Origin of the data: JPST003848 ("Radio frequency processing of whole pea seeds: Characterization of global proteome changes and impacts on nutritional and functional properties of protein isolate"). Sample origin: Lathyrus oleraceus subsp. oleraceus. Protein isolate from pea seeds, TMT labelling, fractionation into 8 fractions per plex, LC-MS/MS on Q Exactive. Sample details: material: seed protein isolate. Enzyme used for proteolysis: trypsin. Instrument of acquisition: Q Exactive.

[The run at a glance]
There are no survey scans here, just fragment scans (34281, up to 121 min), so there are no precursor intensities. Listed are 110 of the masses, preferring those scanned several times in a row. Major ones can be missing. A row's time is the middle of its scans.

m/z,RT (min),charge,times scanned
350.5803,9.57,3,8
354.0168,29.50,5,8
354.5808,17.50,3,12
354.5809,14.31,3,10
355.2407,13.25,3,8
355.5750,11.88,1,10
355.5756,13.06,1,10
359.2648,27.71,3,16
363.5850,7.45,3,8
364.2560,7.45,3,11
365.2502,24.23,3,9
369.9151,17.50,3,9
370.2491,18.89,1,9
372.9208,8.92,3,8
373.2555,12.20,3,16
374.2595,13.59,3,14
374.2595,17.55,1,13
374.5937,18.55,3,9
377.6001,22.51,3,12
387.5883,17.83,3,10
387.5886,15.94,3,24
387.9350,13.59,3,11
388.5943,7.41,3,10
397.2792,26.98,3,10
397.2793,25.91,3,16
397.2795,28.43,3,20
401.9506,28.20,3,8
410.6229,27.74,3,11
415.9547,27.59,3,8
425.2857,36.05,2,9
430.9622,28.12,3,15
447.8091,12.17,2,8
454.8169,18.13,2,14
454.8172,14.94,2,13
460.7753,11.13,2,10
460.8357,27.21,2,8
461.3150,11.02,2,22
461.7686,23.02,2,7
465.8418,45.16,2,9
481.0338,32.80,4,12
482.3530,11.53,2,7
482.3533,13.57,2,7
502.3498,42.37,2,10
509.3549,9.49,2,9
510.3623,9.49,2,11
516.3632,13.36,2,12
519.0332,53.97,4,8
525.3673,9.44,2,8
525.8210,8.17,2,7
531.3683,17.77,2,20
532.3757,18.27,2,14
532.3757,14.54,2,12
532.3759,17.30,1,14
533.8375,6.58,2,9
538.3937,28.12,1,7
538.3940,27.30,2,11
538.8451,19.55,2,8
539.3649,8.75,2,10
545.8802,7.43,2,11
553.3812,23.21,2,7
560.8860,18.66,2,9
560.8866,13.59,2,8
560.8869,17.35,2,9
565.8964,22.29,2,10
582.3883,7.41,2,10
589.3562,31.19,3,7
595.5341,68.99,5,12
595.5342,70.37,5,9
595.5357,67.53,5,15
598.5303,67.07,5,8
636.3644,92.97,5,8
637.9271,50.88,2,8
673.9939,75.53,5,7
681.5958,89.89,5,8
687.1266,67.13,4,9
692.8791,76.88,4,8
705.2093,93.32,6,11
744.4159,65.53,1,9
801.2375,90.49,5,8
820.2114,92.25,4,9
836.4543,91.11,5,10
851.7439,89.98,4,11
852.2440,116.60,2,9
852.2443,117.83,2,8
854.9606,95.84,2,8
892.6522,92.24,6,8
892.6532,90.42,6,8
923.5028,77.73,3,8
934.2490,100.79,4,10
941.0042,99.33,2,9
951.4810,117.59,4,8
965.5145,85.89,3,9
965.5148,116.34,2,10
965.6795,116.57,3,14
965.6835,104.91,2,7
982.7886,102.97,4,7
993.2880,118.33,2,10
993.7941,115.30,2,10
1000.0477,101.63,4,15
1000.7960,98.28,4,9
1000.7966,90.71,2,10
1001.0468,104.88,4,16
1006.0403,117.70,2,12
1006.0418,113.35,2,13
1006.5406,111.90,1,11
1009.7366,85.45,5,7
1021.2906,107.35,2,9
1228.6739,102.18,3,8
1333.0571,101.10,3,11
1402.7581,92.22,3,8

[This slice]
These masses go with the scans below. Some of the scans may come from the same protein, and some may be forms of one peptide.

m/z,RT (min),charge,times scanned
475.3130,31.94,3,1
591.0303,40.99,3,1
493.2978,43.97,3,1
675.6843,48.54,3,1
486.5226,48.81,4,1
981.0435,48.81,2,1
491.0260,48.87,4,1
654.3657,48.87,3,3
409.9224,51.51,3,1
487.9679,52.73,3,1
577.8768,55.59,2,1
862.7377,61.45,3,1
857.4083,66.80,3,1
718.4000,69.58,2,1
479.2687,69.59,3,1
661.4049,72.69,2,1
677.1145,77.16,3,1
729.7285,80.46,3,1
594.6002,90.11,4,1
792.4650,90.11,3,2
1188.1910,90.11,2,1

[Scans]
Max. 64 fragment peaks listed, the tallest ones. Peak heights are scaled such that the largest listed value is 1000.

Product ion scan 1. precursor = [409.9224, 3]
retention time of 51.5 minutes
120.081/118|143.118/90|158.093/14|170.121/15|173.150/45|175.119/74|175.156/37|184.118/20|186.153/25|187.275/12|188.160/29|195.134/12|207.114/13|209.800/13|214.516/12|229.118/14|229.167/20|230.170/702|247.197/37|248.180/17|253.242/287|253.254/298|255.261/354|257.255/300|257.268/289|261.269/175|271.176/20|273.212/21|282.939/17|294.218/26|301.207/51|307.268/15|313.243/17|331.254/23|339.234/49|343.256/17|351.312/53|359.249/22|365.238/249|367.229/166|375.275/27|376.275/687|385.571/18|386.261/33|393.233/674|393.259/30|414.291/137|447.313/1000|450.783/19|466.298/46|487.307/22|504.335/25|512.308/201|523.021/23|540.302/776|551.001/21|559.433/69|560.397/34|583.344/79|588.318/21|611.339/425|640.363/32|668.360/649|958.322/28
Sequence: (+229.16)-YFAGIAK(+229.16)
Conf.: 98%
Runners-up: none found
Protein: NAD(P)H dehydrogenase (quinone) (KIW84_072770, A0A9D4VPG2)
Assigned peaks: 447.313 (y2), 540.302 (b2), 230.170 (whole tag), 376.275 (y1), 393.233 (b1), 668.360 (b4), 611.339 (b3), 365.238 (a1), 512.308 (a2), 120.081 (immonium F), 583.344 (a3), 560.397 (y3), 640.363 (a4), 359.249 (y1-NH3)

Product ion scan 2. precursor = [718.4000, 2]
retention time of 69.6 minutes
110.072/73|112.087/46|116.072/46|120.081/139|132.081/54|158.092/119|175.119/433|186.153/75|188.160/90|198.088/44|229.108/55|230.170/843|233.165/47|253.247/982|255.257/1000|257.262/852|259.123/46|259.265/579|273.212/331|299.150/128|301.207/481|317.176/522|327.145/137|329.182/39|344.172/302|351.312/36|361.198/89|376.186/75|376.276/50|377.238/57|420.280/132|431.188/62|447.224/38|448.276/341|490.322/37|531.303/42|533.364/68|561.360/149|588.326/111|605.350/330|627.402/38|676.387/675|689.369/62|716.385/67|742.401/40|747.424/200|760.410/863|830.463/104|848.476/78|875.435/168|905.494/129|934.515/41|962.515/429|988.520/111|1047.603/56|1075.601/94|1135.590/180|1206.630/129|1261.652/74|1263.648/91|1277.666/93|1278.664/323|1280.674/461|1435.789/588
Sequence: (+229.16)-AFLDATGGLWR
Conf.: 99%
Runners-up: none found
Protein: NAD(P)H dehydrogenase (quinone) (KIW84_072770, A0A9D4VPG2)
Assigned peaks: 760.410 (y7), 230.170 (whole tag), 676.387 (b4), 1435.789 (precursor), 301.207 (b1), 175.119 (y1), 962.515 (b8), 448.276 (b2), 273.212 (a1), 344.172 (y2-NH3), 747.424 (b5), 1135.590 (y10), 875.435 (y8), 561.360 (b3), 120.081 (immonium F), 420.280 (a2), 905.494 (b7), 158.092 (y1-NH3), 588.326 (y5), 988.520 (y9), 830.463 (b6-H2O), 1075.601 (b9), 361.198 (y2), 848.476 (b6), 376.186 (int. FLD), 533.364 (a3), 689.369 (y6), 1047.603 (a9), 112.087 (immonium R-NH3), 531.303 (y4), 934.515 (a8), 742.401 (y7-H2O), 329.182 (int. TGGL), 447.224 (int. FLDA)

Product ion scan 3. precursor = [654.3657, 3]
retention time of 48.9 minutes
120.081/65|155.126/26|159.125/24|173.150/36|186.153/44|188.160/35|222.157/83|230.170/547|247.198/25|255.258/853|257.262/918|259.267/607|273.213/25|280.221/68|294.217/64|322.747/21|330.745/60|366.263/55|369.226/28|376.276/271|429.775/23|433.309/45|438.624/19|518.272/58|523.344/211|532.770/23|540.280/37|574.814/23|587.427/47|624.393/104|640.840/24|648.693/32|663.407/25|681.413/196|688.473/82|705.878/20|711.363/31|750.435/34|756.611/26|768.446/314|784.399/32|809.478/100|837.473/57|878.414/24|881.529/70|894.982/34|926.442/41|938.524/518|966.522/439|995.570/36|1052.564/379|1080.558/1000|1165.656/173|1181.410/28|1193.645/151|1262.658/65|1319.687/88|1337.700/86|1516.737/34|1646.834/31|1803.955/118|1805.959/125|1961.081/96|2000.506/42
Sequence: [+229.1629]-K[+229.1629]TC[+45.9877]ENLSGTFK[+229.1629]
Conf.: 90%
Runners-up: none found
Protein: Defensin-2 (P81930)
Assigned peaks: 1080.558 (b5), 230.170 (whole tag), 938.524 (a4), 966.522 (b4), 1052.564 (a5), 768.446 (y5), 376.276 (y1), 523.344 (y2), 681.413 (y4), 1193.645 (b6), 624.393 (y3), 809.478 (a3), 1961.081 (precursor), 1319.687 (b8-H2O), 1337.700 (b8), 688.473 (b2), 881.529 (y6), 1262.658 (b7-H2O), 120.081 (immonium F), 294.217 (b1²⁺), 837.473 (b3), 587.427 (b1), 995.570 (y7), 750.435 (y5-H2O), 784.399 (b10-H2O²⁺), 648.693 (precursor-NH3³⁺), 711.363 (b9-NH3²⁺), 663.407 (y4-H2O), 640.840 (b7²⁺)

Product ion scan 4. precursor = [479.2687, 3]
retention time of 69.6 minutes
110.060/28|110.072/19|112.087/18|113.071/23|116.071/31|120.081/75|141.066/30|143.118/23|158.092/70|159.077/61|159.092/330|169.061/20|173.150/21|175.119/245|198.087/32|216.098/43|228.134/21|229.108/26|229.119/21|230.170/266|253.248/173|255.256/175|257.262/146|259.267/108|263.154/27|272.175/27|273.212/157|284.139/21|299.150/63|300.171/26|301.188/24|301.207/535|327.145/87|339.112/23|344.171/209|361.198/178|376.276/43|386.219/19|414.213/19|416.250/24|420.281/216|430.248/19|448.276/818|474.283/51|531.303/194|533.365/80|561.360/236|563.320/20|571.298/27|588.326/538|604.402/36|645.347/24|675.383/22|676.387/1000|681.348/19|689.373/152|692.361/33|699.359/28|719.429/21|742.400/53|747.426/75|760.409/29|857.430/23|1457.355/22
The same neutral mass as scan 2, in a different charge state and at about the same time. Shared peaks include that scan's b4, b5, y1, y2, y4, y5, y6 and y7.
Sequence: (+229.16)-AFLDATGGLWR
Conf.: 99%
Runners-up: none found
Protein: NAD(P)H dehydrogenase (quinone) (KIW84_072770, A0A9D4VPG2)
Assigned peaks: 676.387 (b4), 448.276 (b2), 588.326 (y5), 301.207 (b1), 159.092 (immonium W), 230.170 (whole tag), 175.119 (y1), 561.360 (b3), 420.281 (a2), 344.171 (y2-NH3), 531.303 (y4), 361.198 (y2), 273.212 (a1), 689.373 (y6), 533.365 (a3), 120.081 (immonium F), 747.426 (b5), 158.092 (y1-NH3), 159.077 (int. TG), 742.400 (y7-H2O), 474.283 (y3), 216.098 (int. TGG), 198.087 (int. TGG-H2O), 141.066 (int. TG-H2O), 760.409 (y7), 571.298 (y5-NH3), 272.175 (int. LW-CO), 300.171 (int. LW), 857.430 (y8-H2O), 228.134 (int. GGL), 719.429 (a5), 229.119 (int. LD), 414.213 (int. GGLW), 112.087 (immonium R-NH3)

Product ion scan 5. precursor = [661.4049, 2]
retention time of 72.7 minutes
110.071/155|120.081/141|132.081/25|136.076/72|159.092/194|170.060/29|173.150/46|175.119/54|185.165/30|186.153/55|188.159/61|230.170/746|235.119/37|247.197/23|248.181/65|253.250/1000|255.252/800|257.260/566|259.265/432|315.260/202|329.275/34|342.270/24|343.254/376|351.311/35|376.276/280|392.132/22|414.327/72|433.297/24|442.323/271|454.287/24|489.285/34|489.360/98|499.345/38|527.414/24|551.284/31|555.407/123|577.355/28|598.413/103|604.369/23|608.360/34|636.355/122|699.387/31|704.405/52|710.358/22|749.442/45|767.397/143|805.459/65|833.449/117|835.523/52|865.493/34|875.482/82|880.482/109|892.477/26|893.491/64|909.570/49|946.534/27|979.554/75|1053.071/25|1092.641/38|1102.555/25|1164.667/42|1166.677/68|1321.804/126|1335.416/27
Sequence: [+229.1629]-LVIC[+45.9877]EIK[+229.1629]
Conf.: 90%
Runners-up: none found
Protein: CS domain-containing protein (KIW84_060972, A0A9D5A1N9)
Assigned peaks: 230.170 (whole tag), 343.254 (b1), 376.276 (y1), 442.323 (b2), 315.260 (a1), 767.397 (y4), 1321.804 (precursor), 555.407 (b3), 833.449 (b5), 880.482 (y5), 489.360 (y2), 979.554 (y6), 414.327 (a2), 704.405 (b4), 946.534 (b6), 527.414 (a3), 392.132 (int. IC[+45.9877]E)

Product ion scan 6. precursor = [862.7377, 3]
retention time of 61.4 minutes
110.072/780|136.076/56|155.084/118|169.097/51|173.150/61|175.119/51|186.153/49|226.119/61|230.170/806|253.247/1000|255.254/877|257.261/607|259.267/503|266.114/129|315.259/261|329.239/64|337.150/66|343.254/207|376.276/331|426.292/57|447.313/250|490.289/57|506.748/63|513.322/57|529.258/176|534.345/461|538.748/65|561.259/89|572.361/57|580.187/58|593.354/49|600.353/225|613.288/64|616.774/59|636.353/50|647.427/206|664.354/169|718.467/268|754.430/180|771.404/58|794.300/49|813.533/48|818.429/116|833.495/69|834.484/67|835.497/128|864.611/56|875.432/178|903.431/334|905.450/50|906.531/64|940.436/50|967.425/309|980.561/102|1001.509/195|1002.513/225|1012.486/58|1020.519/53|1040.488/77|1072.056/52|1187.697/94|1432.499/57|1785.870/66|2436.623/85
Sequence: [+229.1629]-IM[+15.9949]SSPGC[+45.9877]HQGPAC[+45.9877]FDALSAK[+229.1629]
Conf.: 90%
Runners-up: none found
Protein: Isocitrate lyase (KIW84_036285, A0A9D4Y472)
Assigned peaks: 230.170 (whole tag), 110.072 (immonium H), 534.345 (y3), 903.431 (b7-CH4SO), 376.276 (y1), 967.425 (b7), 718.467 (y5), 315.259 (a1), 447.313 (y2), 600.353 (b4-CH4SO), 343.254 (b1), 647.427 (y4), 754.430 (b6-CH4SO), 664.354 (b4), 818.429 (b6), 980.561 (y7), 1040.488 (b8-CH4SO), 833.495 (y6), 226.119 (int. GPA), 616.774 (b9²⁺), 580.187 (int. PAC[+45.9877]FD), 513.322 (b3-CH4SO), 426.292 (b2-CH4SO), 490.289 (b2)

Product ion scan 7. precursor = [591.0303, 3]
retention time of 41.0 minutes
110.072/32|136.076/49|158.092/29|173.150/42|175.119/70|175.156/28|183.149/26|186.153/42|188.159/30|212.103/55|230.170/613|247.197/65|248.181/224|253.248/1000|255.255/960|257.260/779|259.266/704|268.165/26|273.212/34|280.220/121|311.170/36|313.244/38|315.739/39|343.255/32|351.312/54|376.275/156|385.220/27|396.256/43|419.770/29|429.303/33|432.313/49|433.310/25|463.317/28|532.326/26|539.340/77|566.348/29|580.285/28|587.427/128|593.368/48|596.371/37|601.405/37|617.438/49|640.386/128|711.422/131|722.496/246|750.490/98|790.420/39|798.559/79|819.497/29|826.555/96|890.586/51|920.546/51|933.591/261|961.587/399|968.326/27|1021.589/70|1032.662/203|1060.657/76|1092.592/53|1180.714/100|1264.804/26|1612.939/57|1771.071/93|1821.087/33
Sequence: (+229.16)-K(+229.16)YPNVATYK(+229.16)
Conf.: 99%
Runners-up: none found
Protein: Putative thioredoxin (trx, Q257C6)
Assigned peaks: 230.170 (whole tag), 961.587 (b4), 933.591 (a4), 722.496 (a2), 1032.662 (a5), 376.275 (y1), 711.422 (y4), 587.427 (b1), 640.386 (y3), 750.490 (b2), 1771.071 (precursor), 539.340 (y2), 1060.657 (b5), 1021.589 (y7), 136.076 (immonium Y), 566.348 (b6²⁺)

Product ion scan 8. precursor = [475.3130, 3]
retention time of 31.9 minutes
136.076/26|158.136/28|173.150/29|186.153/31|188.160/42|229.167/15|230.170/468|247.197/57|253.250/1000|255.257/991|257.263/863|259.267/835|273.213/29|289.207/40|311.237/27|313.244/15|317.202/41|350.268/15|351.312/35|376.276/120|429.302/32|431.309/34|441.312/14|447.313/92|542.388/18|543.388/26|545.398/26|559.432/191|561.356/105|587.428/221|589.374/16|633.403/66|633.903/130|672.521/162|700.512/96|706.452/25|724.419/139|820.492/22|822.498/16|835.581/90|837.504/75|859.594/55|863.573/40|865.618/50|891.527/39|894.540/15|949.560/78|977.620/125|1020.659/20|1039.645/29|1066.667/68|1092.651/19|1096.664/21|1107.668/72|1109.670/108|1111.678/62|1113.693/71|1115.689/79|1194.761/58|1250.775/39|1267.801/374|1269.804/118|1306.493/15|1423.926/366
Sequence: (+229.16)-K(+229.16)IYGAGK(+229.16)
Conf.: 30%
Runners-up: (+229.16)-K(+229.16)IYGGAK(+229.16) (confidence 20%)
These differ by one swap of neighbours.
Protein: Sacsin/Nov domain-containing protein (KIW84_046165, A0A9D5AV54), if the peptide is right
Assigned peaks for the leading candidate: 230.170 (whole tag), 1423.926 (precursor), 587.428 (b1), 559.432 (a1), 672.521 (a2), 724.419 (y5), 376.276 (y1), 561.356 (y4), 700.512 (b2), 835.581 (a3), 837.504 (y6), 863.573 (b3), 136.076 (immonium Y)

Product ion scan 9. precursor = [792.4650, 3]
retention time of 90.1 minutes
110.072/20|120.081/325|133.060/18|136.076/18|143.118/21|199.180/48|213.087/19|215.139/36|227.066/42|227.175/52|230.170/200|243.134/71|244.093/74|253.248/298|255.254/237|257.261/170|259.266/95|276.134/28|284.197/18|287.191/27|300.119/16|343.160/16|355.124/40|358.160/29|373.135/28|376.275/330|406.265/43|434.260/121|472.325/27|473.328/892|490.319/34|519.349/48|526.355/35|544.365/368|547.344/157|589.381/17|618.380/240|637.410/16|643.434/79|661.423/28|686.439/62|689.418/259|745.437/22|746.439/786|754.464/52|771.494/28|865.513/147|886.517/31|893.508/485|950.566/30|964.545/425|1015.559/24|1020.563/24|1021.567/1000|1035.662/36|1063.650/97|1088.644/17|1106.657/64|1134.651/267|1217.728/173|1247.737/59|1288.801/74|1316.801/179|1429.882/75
Sequence: (+229.16)-GFIAAGFAGIILEDQVAPK(+229.16)
Conf.: 99%
Runners-up: none found
Protein: Isocitrate lyase (KIW84_036285, A0A9D4Y472)
Assigned peaks: 1021.567 (b9), 473.328 (y2), 746.439 (b6), 893.508 (b7), 964.545 (b8), 544.365 (y3), 376.275 (y1), 120.081 (immonium F), 1134.651 (b10), 689.418 (b5), 618.380 (b4), 230.170 (whole tag), 547.344 (b3), 865.513 (a7), 434.260 (b2), 643.434 (y4), 244.093 (int. DQ), 243.134 (int. LE), 1106.657 (a10), 1247.737 (b11), 227.175 (int. II), 754.464 (y5-NH3), 199.180 (int. II-CO), 519.349 (a3), 406.265 (a2), 355.124 (int. EDQ-H2O), 215.139 (int. LE-CO), 526.355 (y3-H2O), 886.517 (y6), 358.160 (int. LED), 276.134 (int. AGF), 373.135 (int. EDQ), 661.423 (a5), 771.494 (y5), 287.191 (b1), 1015.559 (y7), 284.197 (int. GII), 343.160 (int. DQV)

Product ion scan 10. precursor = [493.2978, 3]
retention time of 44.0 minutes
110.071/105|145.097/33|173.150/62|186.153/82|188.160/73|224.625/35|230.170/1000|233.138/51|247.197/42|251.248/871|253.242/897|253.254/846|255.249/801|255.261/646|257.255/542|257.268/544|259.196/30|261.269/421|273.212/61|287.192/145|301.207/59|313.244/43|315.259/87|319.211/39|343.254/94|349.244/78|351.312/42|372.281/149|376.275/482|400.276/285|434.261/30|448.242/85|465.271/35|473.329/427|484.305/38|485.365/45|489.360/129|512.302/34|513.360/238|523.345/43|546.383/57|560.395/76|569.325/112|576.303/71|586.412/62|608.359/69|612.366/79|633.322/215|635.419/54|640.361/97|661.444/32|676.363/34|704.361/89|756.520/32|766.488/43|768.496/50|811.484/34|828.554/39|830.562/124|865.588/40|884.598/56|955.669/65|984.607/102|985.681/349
Sequence: (+229.16)-AM(+15.99)QGALTAIK(+229.16)
Conf.: 90%
Runners-up: none found
Protein: Isocitrate lyase (KIW84_036285, A0A9D4Y472)
Assigned peaks: 230.170 (whole tag), 376.275 (y1), 633.322 (b4), 489.360 (y2), 569.325 (b4-CH4SO), 640.361 (b5-CH4SO), 704.361 (b5), 448.242 (b2), 560.395 (y3), 576.303 (b3), 273.212 (a1), 301.207 (b1), 512.302 (b3-CH4SO), 676.363 (a5), 661.444 (y4), 756.520 (y5-H2O)

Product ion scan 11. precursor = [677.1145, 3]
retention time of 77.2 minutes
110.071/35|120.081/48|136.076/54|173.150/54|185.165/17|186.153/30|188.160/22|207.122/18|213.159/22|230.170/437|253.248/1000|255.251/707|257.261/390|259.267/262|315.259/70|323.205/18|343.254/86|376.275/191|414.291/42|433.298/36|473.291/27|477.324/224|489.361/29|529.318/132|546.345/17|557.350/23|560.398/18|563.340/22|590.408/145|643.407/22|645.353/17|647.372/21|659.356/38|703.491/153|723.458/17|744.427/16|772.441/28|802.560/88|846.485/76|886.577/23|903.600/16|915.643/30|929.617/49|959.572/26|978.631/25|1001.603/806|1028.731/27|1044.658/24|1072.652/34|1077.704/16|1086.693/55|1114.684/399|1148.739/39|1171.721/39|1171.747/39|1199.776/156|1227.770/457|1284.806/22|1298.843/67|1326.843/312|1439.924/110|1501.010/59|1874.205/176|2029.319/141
Sequence: (+229.16)-LADK(+229.16)DLLVLITK(+229.16)
Conf.: 99%
Runners-up: none found
Protein: Alpha-glucan water dikinase 1 (KIW84_043385, A0A9D4XFA3)
Assigned peaks: 1001.603 (b5), 1227.770 (b7), 230.170 (whole tag), 1114.684 (b6), 1326.843 (b8), 477.324 (y2), 376.275 (y1), 1199.776 (a7), 703.491 (y4), 590.408 (y3), 2029.319 (precursor), 529.318 (b3), 1439.924 (b9), 802.560 (y5), 343.254 (b1), 315.259 (a1), 1298.843 (a8), 1501.010 (y9), 1086.693 (a6), 414.291 (b2), 659.356 (int. ADK(+229.16)D), 915.643 (y6), 473.291 (int. DK(+229.16)), 1028.731 (y7), 886.577 (b4), 213.159 (int. LV), 185.165 (int. LV-CO)

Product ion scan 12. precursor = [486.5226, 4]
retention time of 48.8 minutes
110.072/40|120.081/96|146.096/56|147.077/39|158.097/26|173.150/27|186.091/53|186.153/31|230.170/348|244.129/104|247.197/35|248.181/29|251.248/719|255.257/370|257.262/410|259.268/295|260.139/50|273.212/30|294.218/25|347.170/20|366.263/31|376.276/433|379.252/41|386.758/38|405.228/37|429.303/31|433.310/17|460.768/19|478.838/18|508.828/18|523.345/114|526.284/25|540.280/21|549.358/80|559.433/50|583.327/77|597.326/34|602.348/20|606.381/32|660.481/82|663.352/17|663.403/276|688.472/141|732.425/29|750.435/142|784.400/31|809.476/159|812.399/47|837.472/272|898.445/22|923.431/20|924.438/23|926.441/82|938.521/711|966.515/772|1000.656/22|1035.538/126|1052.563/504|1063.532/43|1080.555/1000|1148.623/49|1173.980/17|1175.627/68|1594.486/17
Sequence: [+229.1629]-K[+229.1629]TC[+45.9877]ENLSGT[-18.0106]FK[+229.1629]
Conf.: 40%
Runners-up: none found
Protein: Defensin-2 (P81930), if the peptide is right
Assigned peaks: 1080.555 (b5), 966.515 (b4), 938.521 (a4), 1052.563 (a5), 376.276 (y1), 230.170 (whole tag), 663.403 (y4), 837.472 (b3), 809.476 (a3), 750.435 (y5), 688.472 (b2), 523.345 (y2), 120.081 (immonium F), 660.481 (a2), 1175.627 (b6-H2O), 559.433 (a1), 1063.532 (b5-NH3), 597.326 (b6²⁺), 606.381 (y3), 784.400 (b10²⁺), 732.425 (y5-H2O), 294.218 (b1²⁺)

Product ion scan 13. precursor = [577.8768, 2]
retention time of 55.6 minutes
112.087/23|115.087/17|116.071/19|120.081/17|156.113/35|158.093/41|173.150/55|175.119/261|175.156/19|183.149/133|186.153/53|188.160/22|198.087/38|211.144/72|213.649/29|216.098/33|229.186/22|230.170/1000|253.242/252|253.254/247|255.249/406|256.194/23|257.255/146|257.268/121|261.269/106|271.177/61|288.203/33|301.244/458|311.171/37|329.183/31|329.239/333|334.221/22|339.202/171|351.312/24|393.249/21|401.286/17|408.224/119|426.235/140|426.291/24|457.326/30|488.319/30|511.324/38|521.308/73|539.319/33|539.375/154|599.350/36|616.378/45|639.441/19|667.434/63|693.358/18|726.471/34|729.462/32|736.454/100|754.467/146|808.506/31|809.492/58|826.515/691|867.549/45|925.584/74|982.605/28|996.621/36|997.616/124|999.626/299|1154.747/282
Sequence: (+229.16)-VPIQSIIR
Conf.: 99%
Runners-up: none found
Protein: asparagine--tRNA ligase (KIW84_070547, A0A9D4VGH7)
Assigned peaks: 230.170 (whole tag), 826.515 (y7), 301.244 (a1), 329.239 (b1), 1154.747 (precursor), 175.119 (y1), 339.202 (int. PIQ), 539.375 (b3), 754.467 (b5), 426.235 (int. PIQS), 736.454 (b5-H2O), 667.434 (b4), 271.177 (y2-NH3), 809.492 (y7-NH3), 616.378 (y5), 867.549 (b6), 158.093 (y1-NH3), 311.171 (int. IQS-H2O), 599.350 (y5-NH3), 726.471 (a5), 288.203 (y2), 539.319 (int. PIQSI), 729.462 (y6), 808.506 (y7-H2O), 329.183 (int. IQS), 488.319 (y4), 426.291 (b2), 112.087 (immonium R-NH3), 639.441 (a4), 401.286 (y3)

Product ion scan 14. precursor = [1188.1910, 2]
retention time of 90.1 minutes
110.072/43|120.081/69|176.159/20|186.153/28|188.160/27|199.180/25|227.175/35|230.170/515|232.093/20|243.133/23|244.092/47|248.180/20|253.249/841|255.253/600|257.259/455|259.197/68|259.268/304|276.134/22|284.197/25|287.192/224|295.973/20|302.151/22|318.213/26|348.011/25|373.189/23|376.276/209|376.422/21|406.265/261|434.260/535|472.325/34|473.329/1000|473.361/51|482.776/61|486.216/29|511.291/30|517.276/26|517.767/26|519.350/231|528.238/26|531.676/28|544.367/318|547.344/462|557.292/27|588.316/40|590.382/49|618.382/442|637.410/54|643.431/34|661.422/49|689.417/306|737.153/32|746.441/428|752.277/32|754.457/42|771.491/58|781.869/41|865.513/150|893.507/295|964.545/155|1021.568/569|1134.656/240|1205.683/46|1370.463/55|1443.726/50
Same neutral mass as scan 9, at another charge and at about the same time. Recurring here: that scan's b8, b9, b10, y1, y2, y3, y4 and y5.
Sequence: (+229.16)-GFIAAGFAGIILEDQVAPK(+229.16)
Conf.: 99%
Runners-up: none found
Protein: Isocitrate lyase (KIW84_036285, A0A9D4Y472)
Assigned peaks: 473.329 (y2), 1021.568 (b9), 434.260 (b2), 230.170 (whole tag), 547.344 (b3), 618.382 (b4), 746.441 (b6), 544.367 (y3), 689.417 (b5), 893.507 (b7), 406.265 (a2), 1134.656 (b10), 519.350 (a3), 287.192 (b1), 376.276 (y1), 964.545 (b8), 865.513 (a7), 120.081 (immonium F), 259.197 (a1), 771.491 (y5), 661.422 (a5), 590.382 (a4), 244.092 (int. DQ), 227.175 (int. II), 643.431 (y4), 486.216 (int. LEDQ), 284.197 (int. GII), 199.180 (int. II-CO), 243.133 (int. LE), 276.134 (int. AGF)

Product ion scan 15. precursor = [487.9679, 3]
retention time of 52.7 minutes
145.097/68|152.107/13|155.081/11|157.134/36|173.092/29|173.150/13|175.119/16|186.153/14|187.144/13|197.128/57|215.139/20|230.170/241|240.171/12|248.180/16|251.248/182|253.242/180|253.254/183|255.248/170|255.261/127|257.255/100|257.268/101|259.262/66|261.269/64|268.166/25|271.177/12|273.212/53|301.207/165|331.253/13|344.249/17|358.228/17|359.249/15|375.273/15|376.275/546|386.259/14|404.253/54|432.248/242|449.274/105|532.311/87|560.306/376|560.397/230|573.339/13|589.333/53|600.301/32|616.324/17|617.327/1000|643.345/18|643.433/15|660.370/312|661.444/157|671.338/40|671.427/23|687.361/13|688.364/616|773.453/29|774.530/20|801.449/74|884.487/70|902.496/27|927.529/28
Compared with scan 10, this peptide measures about 15.99 Da lighter. Recurring here: that scan's b1, y1, y3 and y4. Shifted by that mass: that scan's b2 to 432.248, b3 to 560.306, b4 to 617.327, b5 to 688.364.
Sequence: (+229.16)-AMQGALTAIK(+229.16)
Conf.: 99%
Runners-up: none found
Protein: Isocitrate lyase (KIW84_036285, A0A9D4Y472)
Assigned peaks: 617.327 (b4), 688.364 (b5), 376.275 (y1), 560.306 (b3), 660.370 (a5), 432.248 (b2), 230.170 (whole tag), 560.397 (y3), 301.207 (b1), 661.444 (y4), 532.311 (a3), 801.449 (b6), 884.487 (b7-H2O), 145.097 (int. TA-CO), 197.128 (int. LT-H2O), 404.253 (a2), 273.212 (a1), 589.333 (a4), 671.338 (b5-NH3), 600.301 (b4-NH3), 773.453 (a6), 173.092 (int. TA), 902.496 (b7), 215.139 (int. LT), 774.530 (y5), 643.433 (y4-H2O), 359.249 (y1-NH3), 187.144 (int. LT-CO), 155.081 (int. TA-H2O)

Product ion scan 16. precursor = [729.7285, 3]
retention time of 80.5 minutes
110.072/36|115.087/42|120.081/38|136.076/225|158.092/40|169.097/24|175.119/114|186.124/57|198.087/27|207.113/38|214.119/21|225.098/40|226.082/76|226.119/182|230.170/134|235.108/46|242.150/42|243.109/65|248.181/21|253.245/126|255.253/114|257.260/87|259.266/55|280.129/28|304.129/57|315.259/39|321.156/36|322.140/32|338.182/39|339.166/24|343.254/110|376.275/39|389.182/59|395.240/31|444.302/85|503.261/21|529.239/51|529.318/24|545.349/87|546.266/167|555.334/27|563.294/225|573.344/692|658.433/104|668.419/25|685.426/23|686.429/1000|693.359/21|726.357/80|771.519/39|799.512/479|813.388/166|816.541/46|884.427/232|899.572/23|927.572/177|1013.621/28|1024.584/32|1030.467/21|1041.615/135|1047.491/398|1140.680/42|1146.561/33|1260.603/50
Sequence: (+229.16)-LTELLQNVYASYPQYR
Conf.: 99%
Runners-up: none found
Protein: Alpha-glucan water dikinase 1 (KIW84_043385, A0A9D4XFA3)
Assigned peaks: 686.429 (b4), 573.344 (b3), 799.512 (b5), 1047.491 (y8), 884.427 (y7), 563.294 (y4), 136.076 (immonium Y), 226.119 (int. PQ), 927.572 (b6), 546.266 (y4-NH3), 813.388 (y6), 1041.615 (b7), 230.170 (whole tag), 175.119 (y1), 343.254 (b1), 658.433 (a4), 545.349 (a3), 444.302 (b2), 726.357 (y5), 243.109 (int. QN), 389.182 (int. YPQ), 304.129 (int. YAS-H2O), 186.124 (int. NV-CO), 1260.603 (y10), 235.108 (int. YA), 1140.680 (b8), 242.150 (int. LQ), 158.092 (y1-NH3), 338.182 (y2), 315.259 (a1), 771.519 (a5), 207.113 (int. YA-CO), 321.156 (y2-NH3), 1146.561 (y9), 1024.584 (b7-NH3), 322.140 (int. YAS), 1013.621 (a7), 555.334 (b3-H2O), 668.419 (b4-H2O), 899.572 (a6), 1030.467 (y8-NH3), 214.119 (int. NV)

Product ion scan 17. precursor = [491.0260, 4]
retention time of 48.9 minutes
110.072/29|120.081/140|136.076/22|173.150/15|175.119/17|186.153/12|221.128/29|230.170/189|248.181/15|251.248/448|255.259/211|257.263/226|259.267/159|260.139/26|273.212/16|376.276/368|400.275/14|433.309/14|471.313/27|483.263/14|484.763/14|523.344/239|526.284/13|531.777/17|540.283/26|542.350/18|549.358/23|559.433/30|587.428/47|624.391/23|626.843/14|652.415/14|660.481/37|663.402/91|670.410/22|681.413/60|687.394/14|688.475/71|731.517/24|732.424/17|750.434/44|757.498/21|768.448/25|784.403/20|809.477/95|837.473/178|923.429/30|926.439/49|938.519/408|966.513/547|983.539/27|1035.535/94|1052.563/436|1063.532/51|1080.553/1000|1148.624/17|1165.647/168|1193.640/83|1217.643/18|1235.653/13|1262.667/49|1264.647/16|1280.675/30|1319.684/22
Same neutral mass as scan 3, at another charge and at about the same time. Recurring here: scan 3's b4, b5, b6, y1, y2, y3, y4 and y5.
Sequence: [+229.1629]-K[+229.1629]TC[+45.9877]ENLSGTFK[+229.1629]
Conf.: 90%
Runners-up: none found
Protein: Defensin-2 (P81930)
Assigned peaks: 1080.553 (b5), 966.513 (b4), 1052.563 (a5), 938.519 (a4), 376.276 (y1), 523.344 (y2), 230.170 (whole tag), 837.473 (b3), 1165.647 (a6), 120.081 (immonium F), 809.477 (a3), 663.402 (y4-H2O), 1193.640 (b6), 688.475 (b2), 681.413 (y4), 1063.532 (b5-NH3), 1262.667 (b7-H2O), 587.428 (b1), 750.434 (y5-H2O), 660.481 (a2), 559.433 (a1), 1280.675 (b7), 768.448 (y5), 624.391 (y3), 1319.684 (b8-H2O), 784.403 (b10-H2O²⁺), 531.777 (b5-H2O²⁺)

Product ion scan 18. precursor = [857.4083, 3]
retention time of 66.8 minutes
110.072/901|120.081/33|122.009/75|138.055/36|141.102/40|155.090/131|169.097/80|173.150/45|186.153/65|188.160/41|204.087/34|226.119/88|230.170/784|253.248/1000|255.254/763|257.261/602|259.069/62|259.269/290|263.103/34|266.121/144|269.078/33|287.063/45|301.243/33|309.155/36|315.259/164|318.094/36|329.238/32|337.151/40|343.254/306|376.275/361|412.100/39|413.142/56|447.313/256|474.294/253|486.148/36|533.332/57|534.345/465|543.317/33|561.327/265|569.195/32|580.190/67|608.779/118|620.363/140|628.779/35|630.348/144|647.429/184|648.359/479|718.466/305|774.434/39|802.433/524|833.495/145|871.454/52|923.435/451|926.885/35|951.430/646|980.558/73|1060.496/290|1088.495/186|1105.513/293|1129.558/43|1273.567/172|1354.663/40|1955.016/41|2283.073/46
Compared with scan 6, this peptide measures about 15.99 Da lighter. The peaks in common include scan 6's b1, y1, y2, y3, y4, y5, y6 and y7. Moved by the same mass, divided by the ion's charge: that scan's b2 to 474.294, b4 to 648.359, b6 to 802.433, b7 to 951.430, b9²⁺ to 608.779.
Sequence: [+229.1629]-IMSSPGC[+45.9877]HQGPAC[+45.9877]FDALSAK[+229.1629]
Conf.: 90%
Runners-up: none found
Protein: Isocitrate lyase (KIW84_036285, A0A9D4Y472)
Assigned peaks: 110.072 (immonium H), 230.170 (whole tag), 951.430 (b7), 802.433 (b6), 648.359 (b4), 534.345 (y3), 923.435 (a7), 376.275 (y1), 343.254 (b1), 718.466 (y5), 1060.496 (a8), 561.327 (b3), 447.313 (y2), 474.294 (b2), 1088.495 (b8), 647.429 (y4), 1273.567 (b10), 315.259 (a1), 833.495 (y6), 630.348 (b4-H2O), 620.363 (a4), 608.779 (b9²⁺), 226.119 (int. GPA), 169.097 (int. PA), 980.558 (y7), 580.190 (int. PAC[+45.9877]FD), 259.069 (int. C[+45.9877]H-CO), 533.332 (a3), 287.063 (int. C[+45.9877]H), 1129.558 (y8), 141.102 (int. PA-CO), 1354.663 (y11), 774.434 (a6), 412.100 (int. C[+45.9877]FD), 318.094 (int. PAC[+45.9877]), 628.779 (b10-NH3²⁺), 926.885 (b15²⁺), 263.103 (int. FD), 543.317 (b3-H2O), 120.081 (immonium F), 569.195 (int. PGC[+45.9877]HQ)

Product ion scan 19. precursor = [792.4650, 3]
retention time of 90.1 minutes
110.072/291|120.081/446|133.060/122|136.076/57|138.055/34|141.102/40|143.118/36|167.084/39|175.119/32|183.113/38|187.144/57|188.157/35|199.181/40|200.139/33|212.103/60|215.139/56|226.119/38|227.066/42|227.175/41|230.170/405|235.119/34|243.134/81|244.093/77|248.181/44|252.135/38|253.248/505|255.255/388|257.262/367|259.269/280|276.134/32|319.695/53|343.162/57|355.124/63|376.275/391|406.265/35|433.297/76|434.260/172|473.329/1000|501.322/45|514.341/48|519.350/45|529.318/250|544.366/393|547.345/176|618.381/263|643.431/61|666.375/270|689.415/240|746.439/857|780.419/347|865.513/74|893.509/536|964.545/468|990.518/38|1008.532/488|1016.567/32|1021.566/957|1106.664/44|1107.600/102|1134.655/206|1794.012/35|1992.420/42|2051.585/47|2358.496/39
Same precursor as scan 9 and at about the same time. Shared peaks include scan 9's b7, b8, b9, b10, y1, y2, y3 and y4.
Sequence: (+229.16)-GFIAAGFAGIILEDQVAPK(+229.16)
Conf.: 99%
Runners-up: none found
Protein: Isocitrate lyase (KIW84_036285, A0A9D4Y472)
Assigned peaks: 473.329 (y2), 1021.566 (b9), 746.439 (b6), 893.509 (b7), 964.545 (b8), 120.081 (immonium F), 230.170 (whole tag), 544.366 (y3), 376.275 (y1), 618.381 (b4), 689.415 (b5), 1134.655 (b10), 547.345 (b3), 434.260 (b2), 243.134 (int. LE), 244.093 (int. DQ), 865.513 (a7), 643.431 (y4), 343.162 (int. DQV), 215.139 (int. LE-CO), 519.350 (a3), 227.175 (int. II), 199.181 (int. II-CO), 406.265 (a2), 276.134 (int. AGF)

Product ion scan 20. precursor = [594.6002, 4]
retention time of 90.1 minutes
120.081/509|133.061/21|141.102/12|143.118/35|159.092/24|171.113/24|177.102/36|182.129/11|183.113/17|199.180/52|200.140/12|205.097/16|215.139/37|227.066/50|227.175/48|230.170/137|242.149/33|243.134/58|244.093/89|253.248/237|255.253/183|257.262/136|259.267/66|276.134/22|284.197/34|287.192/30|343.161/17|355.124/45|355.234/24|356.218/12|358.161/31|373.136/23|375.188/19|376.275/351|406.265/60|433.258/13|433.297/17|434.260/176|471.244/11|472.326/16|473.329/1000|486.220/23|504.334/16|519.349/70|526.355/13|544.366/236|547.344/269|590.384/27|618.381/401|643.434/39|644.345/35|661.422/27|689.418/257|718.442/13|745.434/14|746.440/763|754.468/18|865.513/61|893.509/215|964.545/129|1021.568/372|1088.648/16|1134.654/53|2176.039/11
The same neutral mass as scan 9, at another charge and at about the same time. Shared peaks include scan 9's b7, b8, b9, b10, y1, y2, y3 and y4.
Sequence: (+229.16)-GFIAAGFAGIILEDQVAPK(+229.16)
Conf.: 99%
Runners-up: none found
Protein: Isocitrate lyase (KIW84_036285, A0A9D4Y472)
Assigned peaks: 473.329 (y2), 746.440 (b6), 120.081 (immonium F), 618.381 (b4), 1021.568 (b9), 376.275 (y1), 547.344 (b3), 689.418 (b5), 544.366 (y3), 893.509 (b7), 434.260 (b2), 230.170 (whole tag), 964.545 (b8), 244.093 (int. DQ), 519.349 (a3), 865.513 (a7), 406.265 (a2), 243.134 (int. LE), 1134.654 (b10), 199.180 (int. II-CO), 227.175 (int. II), 355.124 (int. EDQ-H2O), 643.434 (y4), 215.139 (int. LE-CO), 177.102 (int. GF-CO), 143.118 (int. GI-CO), 284.197 (int. GII), 242.149 (int. AGI), 358.161 (int. LED), 287.192 (b1), 590.384 (a4), 661.422 (a5), 355.234 (int. AGII), 171.113 (int. GI), 373.136 (int. EDQ), 486.220 (int. LEDQ), 276.134 (int. AGF), 754.468 (y5-NH3), 343.161 (int. DQV), 205.097 (int. GF), 718.442 (a6), 526.355 (y3-H2O), 356.218 (int. ILE), 471.244 (int. ILED)

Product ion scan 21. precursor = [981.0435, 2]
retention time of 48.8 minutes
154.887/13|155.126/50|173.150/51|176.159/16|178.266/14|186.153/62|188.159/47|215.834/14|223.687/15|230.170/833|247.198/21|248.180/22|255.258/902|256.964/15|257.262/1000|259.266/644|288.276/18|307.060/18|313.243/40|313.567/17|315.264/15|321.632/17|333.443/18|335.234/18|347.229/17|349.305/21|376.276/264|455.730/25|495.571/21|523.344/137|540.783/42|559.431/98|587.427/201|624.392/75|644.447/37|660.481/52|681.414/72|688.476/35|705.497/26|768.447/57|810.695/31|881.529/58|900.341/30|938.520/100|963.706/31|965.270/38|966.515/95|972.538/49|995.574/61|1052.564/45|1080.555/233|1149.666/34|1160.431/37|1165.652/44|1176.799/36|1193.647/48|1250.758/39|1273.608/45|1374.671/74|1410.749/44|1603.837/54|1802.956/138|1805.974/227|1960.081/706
The same neutral mass as scan 17, at another charge and at about the same time. Shared peaks include that scan's b4, b5, b6, y1, y2, y3, y4 and y5.
Sequence: [+229.1629]-K[+229.1629]TC[+45.9877]ENLSGTFK[+229.1629]
Conf.: 90%
Runners-up: none found
Protein: Defensin-2 (P81930)
Assigned peaks: 230.170 (whole tag), 376.276 (y1), 1080.555 (b5), 587.427 (b1), 523.344 (y2), 938.520 (a4), 559.431 (a1), 966.515 (b4), 624.392 (y3), 1374.671 (y10), 681.414 (y4), 995.574 (y7), 881.529 (y6), 768.447 (y5), 660.481 (a2), 972.538 (precursor-NH3²⁺), 1193.647 (b6), 1052.564 (a5), 1273.608 (y9), 1165.652 (a6), 540.783 (b5²⁺), 688.476 (b2)

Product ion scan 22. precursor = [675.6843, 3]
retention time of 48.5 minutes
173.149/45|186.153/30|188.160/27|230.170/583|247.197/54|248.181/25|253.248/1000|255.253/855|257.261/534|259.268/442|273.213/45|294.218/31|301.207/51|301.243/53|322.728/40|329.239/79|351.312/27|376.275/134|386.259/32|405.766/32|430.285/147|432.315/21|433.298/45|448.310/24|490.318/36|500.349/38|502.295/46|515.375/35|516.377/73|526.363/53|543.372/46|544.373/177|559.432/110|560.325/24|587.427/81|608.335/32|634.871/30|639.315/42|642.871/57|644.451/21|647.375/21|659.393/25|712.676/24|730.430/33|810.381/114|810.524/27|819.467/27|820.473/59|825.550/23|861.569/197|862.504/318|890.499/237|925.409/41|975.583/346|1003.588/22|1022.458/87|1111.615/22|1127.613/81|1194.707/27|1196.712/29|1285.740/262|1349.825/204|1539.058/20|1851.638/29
Sequence: [+229.1629]-K[+229.1629]GPC[+45.9877]IPDGNC[+45.9877]NK[+229.1629]
Conf.: 90%
Runners-up: none found
Protein: Defensin-2 (P81930)
Assigned peaks: 230.170 (whole tag), 975.583 (a5), 862.504 (a4), 890.499 (b4), 376.275 (y1), 810.381 (y5), 559.432 (a1), 1022.458 (y7), 587.427 (b1), 502.295 (b5²⁺), 639.315 (y3), 925.409 (y6), 322.728 (b2²⁺), 490.318 (y2), 608.335 (b7²⁺), 294.218 (b1²⁺), 1003.588 (b5), 644.451 (b2)

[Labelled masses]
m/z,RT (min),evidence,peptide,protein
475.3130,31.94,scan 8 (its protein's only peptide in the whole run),(+229.16)-K(+229.16)IYGAGK(+229.16) (only a guess),"Sacsin/Nov domain-containing protein (A0A9D5AV54), if the peptide is right (rests on one peptide)"
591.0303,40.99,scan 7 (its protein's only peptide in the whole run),(+229.16)-K(+229.16)YPNVATYK(+229.16),trx (rests on one peptide)
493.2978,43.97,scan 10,(+229.16)-AM(+15.99)QGALTAIK(+229.16),Isocitrate lyase (A0A9D4Y472)
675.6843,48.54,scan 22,[+229.1629]-K[+229.1629]GPC[+45.9877]IPDGNC[+45.9877]NK[+229.1629],Defensin-2 (P81930)
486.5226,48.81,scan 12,[+229.1629]-K[+229.1629]TC[+45.9877]ENLSGT[-18.0106]FK[+229.1629] (only a guess),"Defensin-2 (P81930), if the peptide is right"
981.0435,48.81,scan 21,[+229.1629]-K[+229.1629]TC[+45.9877]ENLSGTFK[+229.1629],Defensin-2 (P81930)
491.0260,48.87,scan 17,[+229.1629]-K[+229.1629]TC[+45.9877]ENLSGTFK[+229.1629],Defensin-2 (P81930)
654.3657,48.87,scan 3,[+229.1629]-K[+229.1629]TC[+45.9877]ENLSGTFK[+229.1629],Defensin-2 (P81930)
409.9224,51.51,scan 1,(+229.16)-YFAGIAK(+229.16),NAD(P)H dehydrogenase (quinone) (A0A9D4VPG2)
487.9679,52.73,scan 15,(+229.16)-AMQGALTAIK(+229.16),Isocitrate lyase (A0A9D4Y472)
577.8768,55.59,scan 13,(+229.16)-VPIQSIIR,asparagine--tRNA ligase (A0A9D4VGH7)
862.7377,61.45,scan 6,[+229.1629]-IM[+15.9949]SSPGC[+45.9877]HQGPAC[+45.9877]FDALSAK[+229.1629],Isocitrate lyase (A0A9D4Y472)
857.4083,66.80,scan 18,[+229.1629]-IMSSPGC[+45.9877]HQGPAC[+45.9877]FDALSAK[+229.1629],Isocitrate lyase (A0A9D4Y472)
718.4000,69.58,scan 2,(+229.16)-AFLDATGGLWR,NAD(P)H dehydrogenase (quinone) (A0A9D4VPG2)
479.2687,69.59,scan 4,(+229.16)-AFLDATGGLWR,NAD(P)H dehydrogenase (quinone) (A0A9D4VPG2)
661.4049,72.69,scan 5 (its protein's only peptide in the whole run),[+229.1629]-LVIC[+45.9877]EIK[+229.1629],CS domain-containing protein (A0A9D5A1N9) (rests on one peptide)
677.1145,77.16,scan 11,(+229.16)-LADK(+229.16)DLLVLITK(+229.16),Alpha-glucan water dikinase 1 (A0A9D4XFA3)
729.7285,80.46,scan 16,(+229.16)-LTELLQNVYASYPQYR,Alpha-glucan water dikinase 1 (A0A9D4XFA3)
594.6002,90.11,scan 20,(+229.16)-GFIAAGFAGIILEDQVAPK(+229.16),Isocitrate lyase (A0A9D4Y472)
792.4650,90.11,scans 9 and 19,(+229.16)-GFIAAGFAGIILEDQVAPK(+229.16),Isocitrate lyase (A0A9D4Y472)
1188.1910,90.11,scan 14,(+229.16)-GFIAAGFAGIILEDQVAPK(+229.16),Isocitrate lyase (A0A9D4Y472)

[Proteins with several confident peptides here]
- Scans 1, 2 and 4: 2 peptides of NAD(P)H dehydrogenase (quinone) (KIW84_072770, A0A9D4VPG2). These scans cover residues 92-102 and 192-198 of its 204 residues.
- Scans 3, 17, 21 and 22: 2 peptides of Defensin-2 (P81930). These scans cover residues 1-22 of its 47 residues. Scan 12 may belong here too.
- Scans 6, 9, 10, 14, 15, 18, 19 and 20: 3 peptides of Isocitrate lyase (KIW84_036285, A0A9D4Y472). These scans cover residues 20-39, 109-127 and 256-265 of its 305 residues.
- Scans 11 and 16: 2 peptides of Alpha-glucan water dikinase 1 (KIW84_043385, A0A9D4XFA3). These scans cover residues 442-453 and 648-663 of its 1480 residues.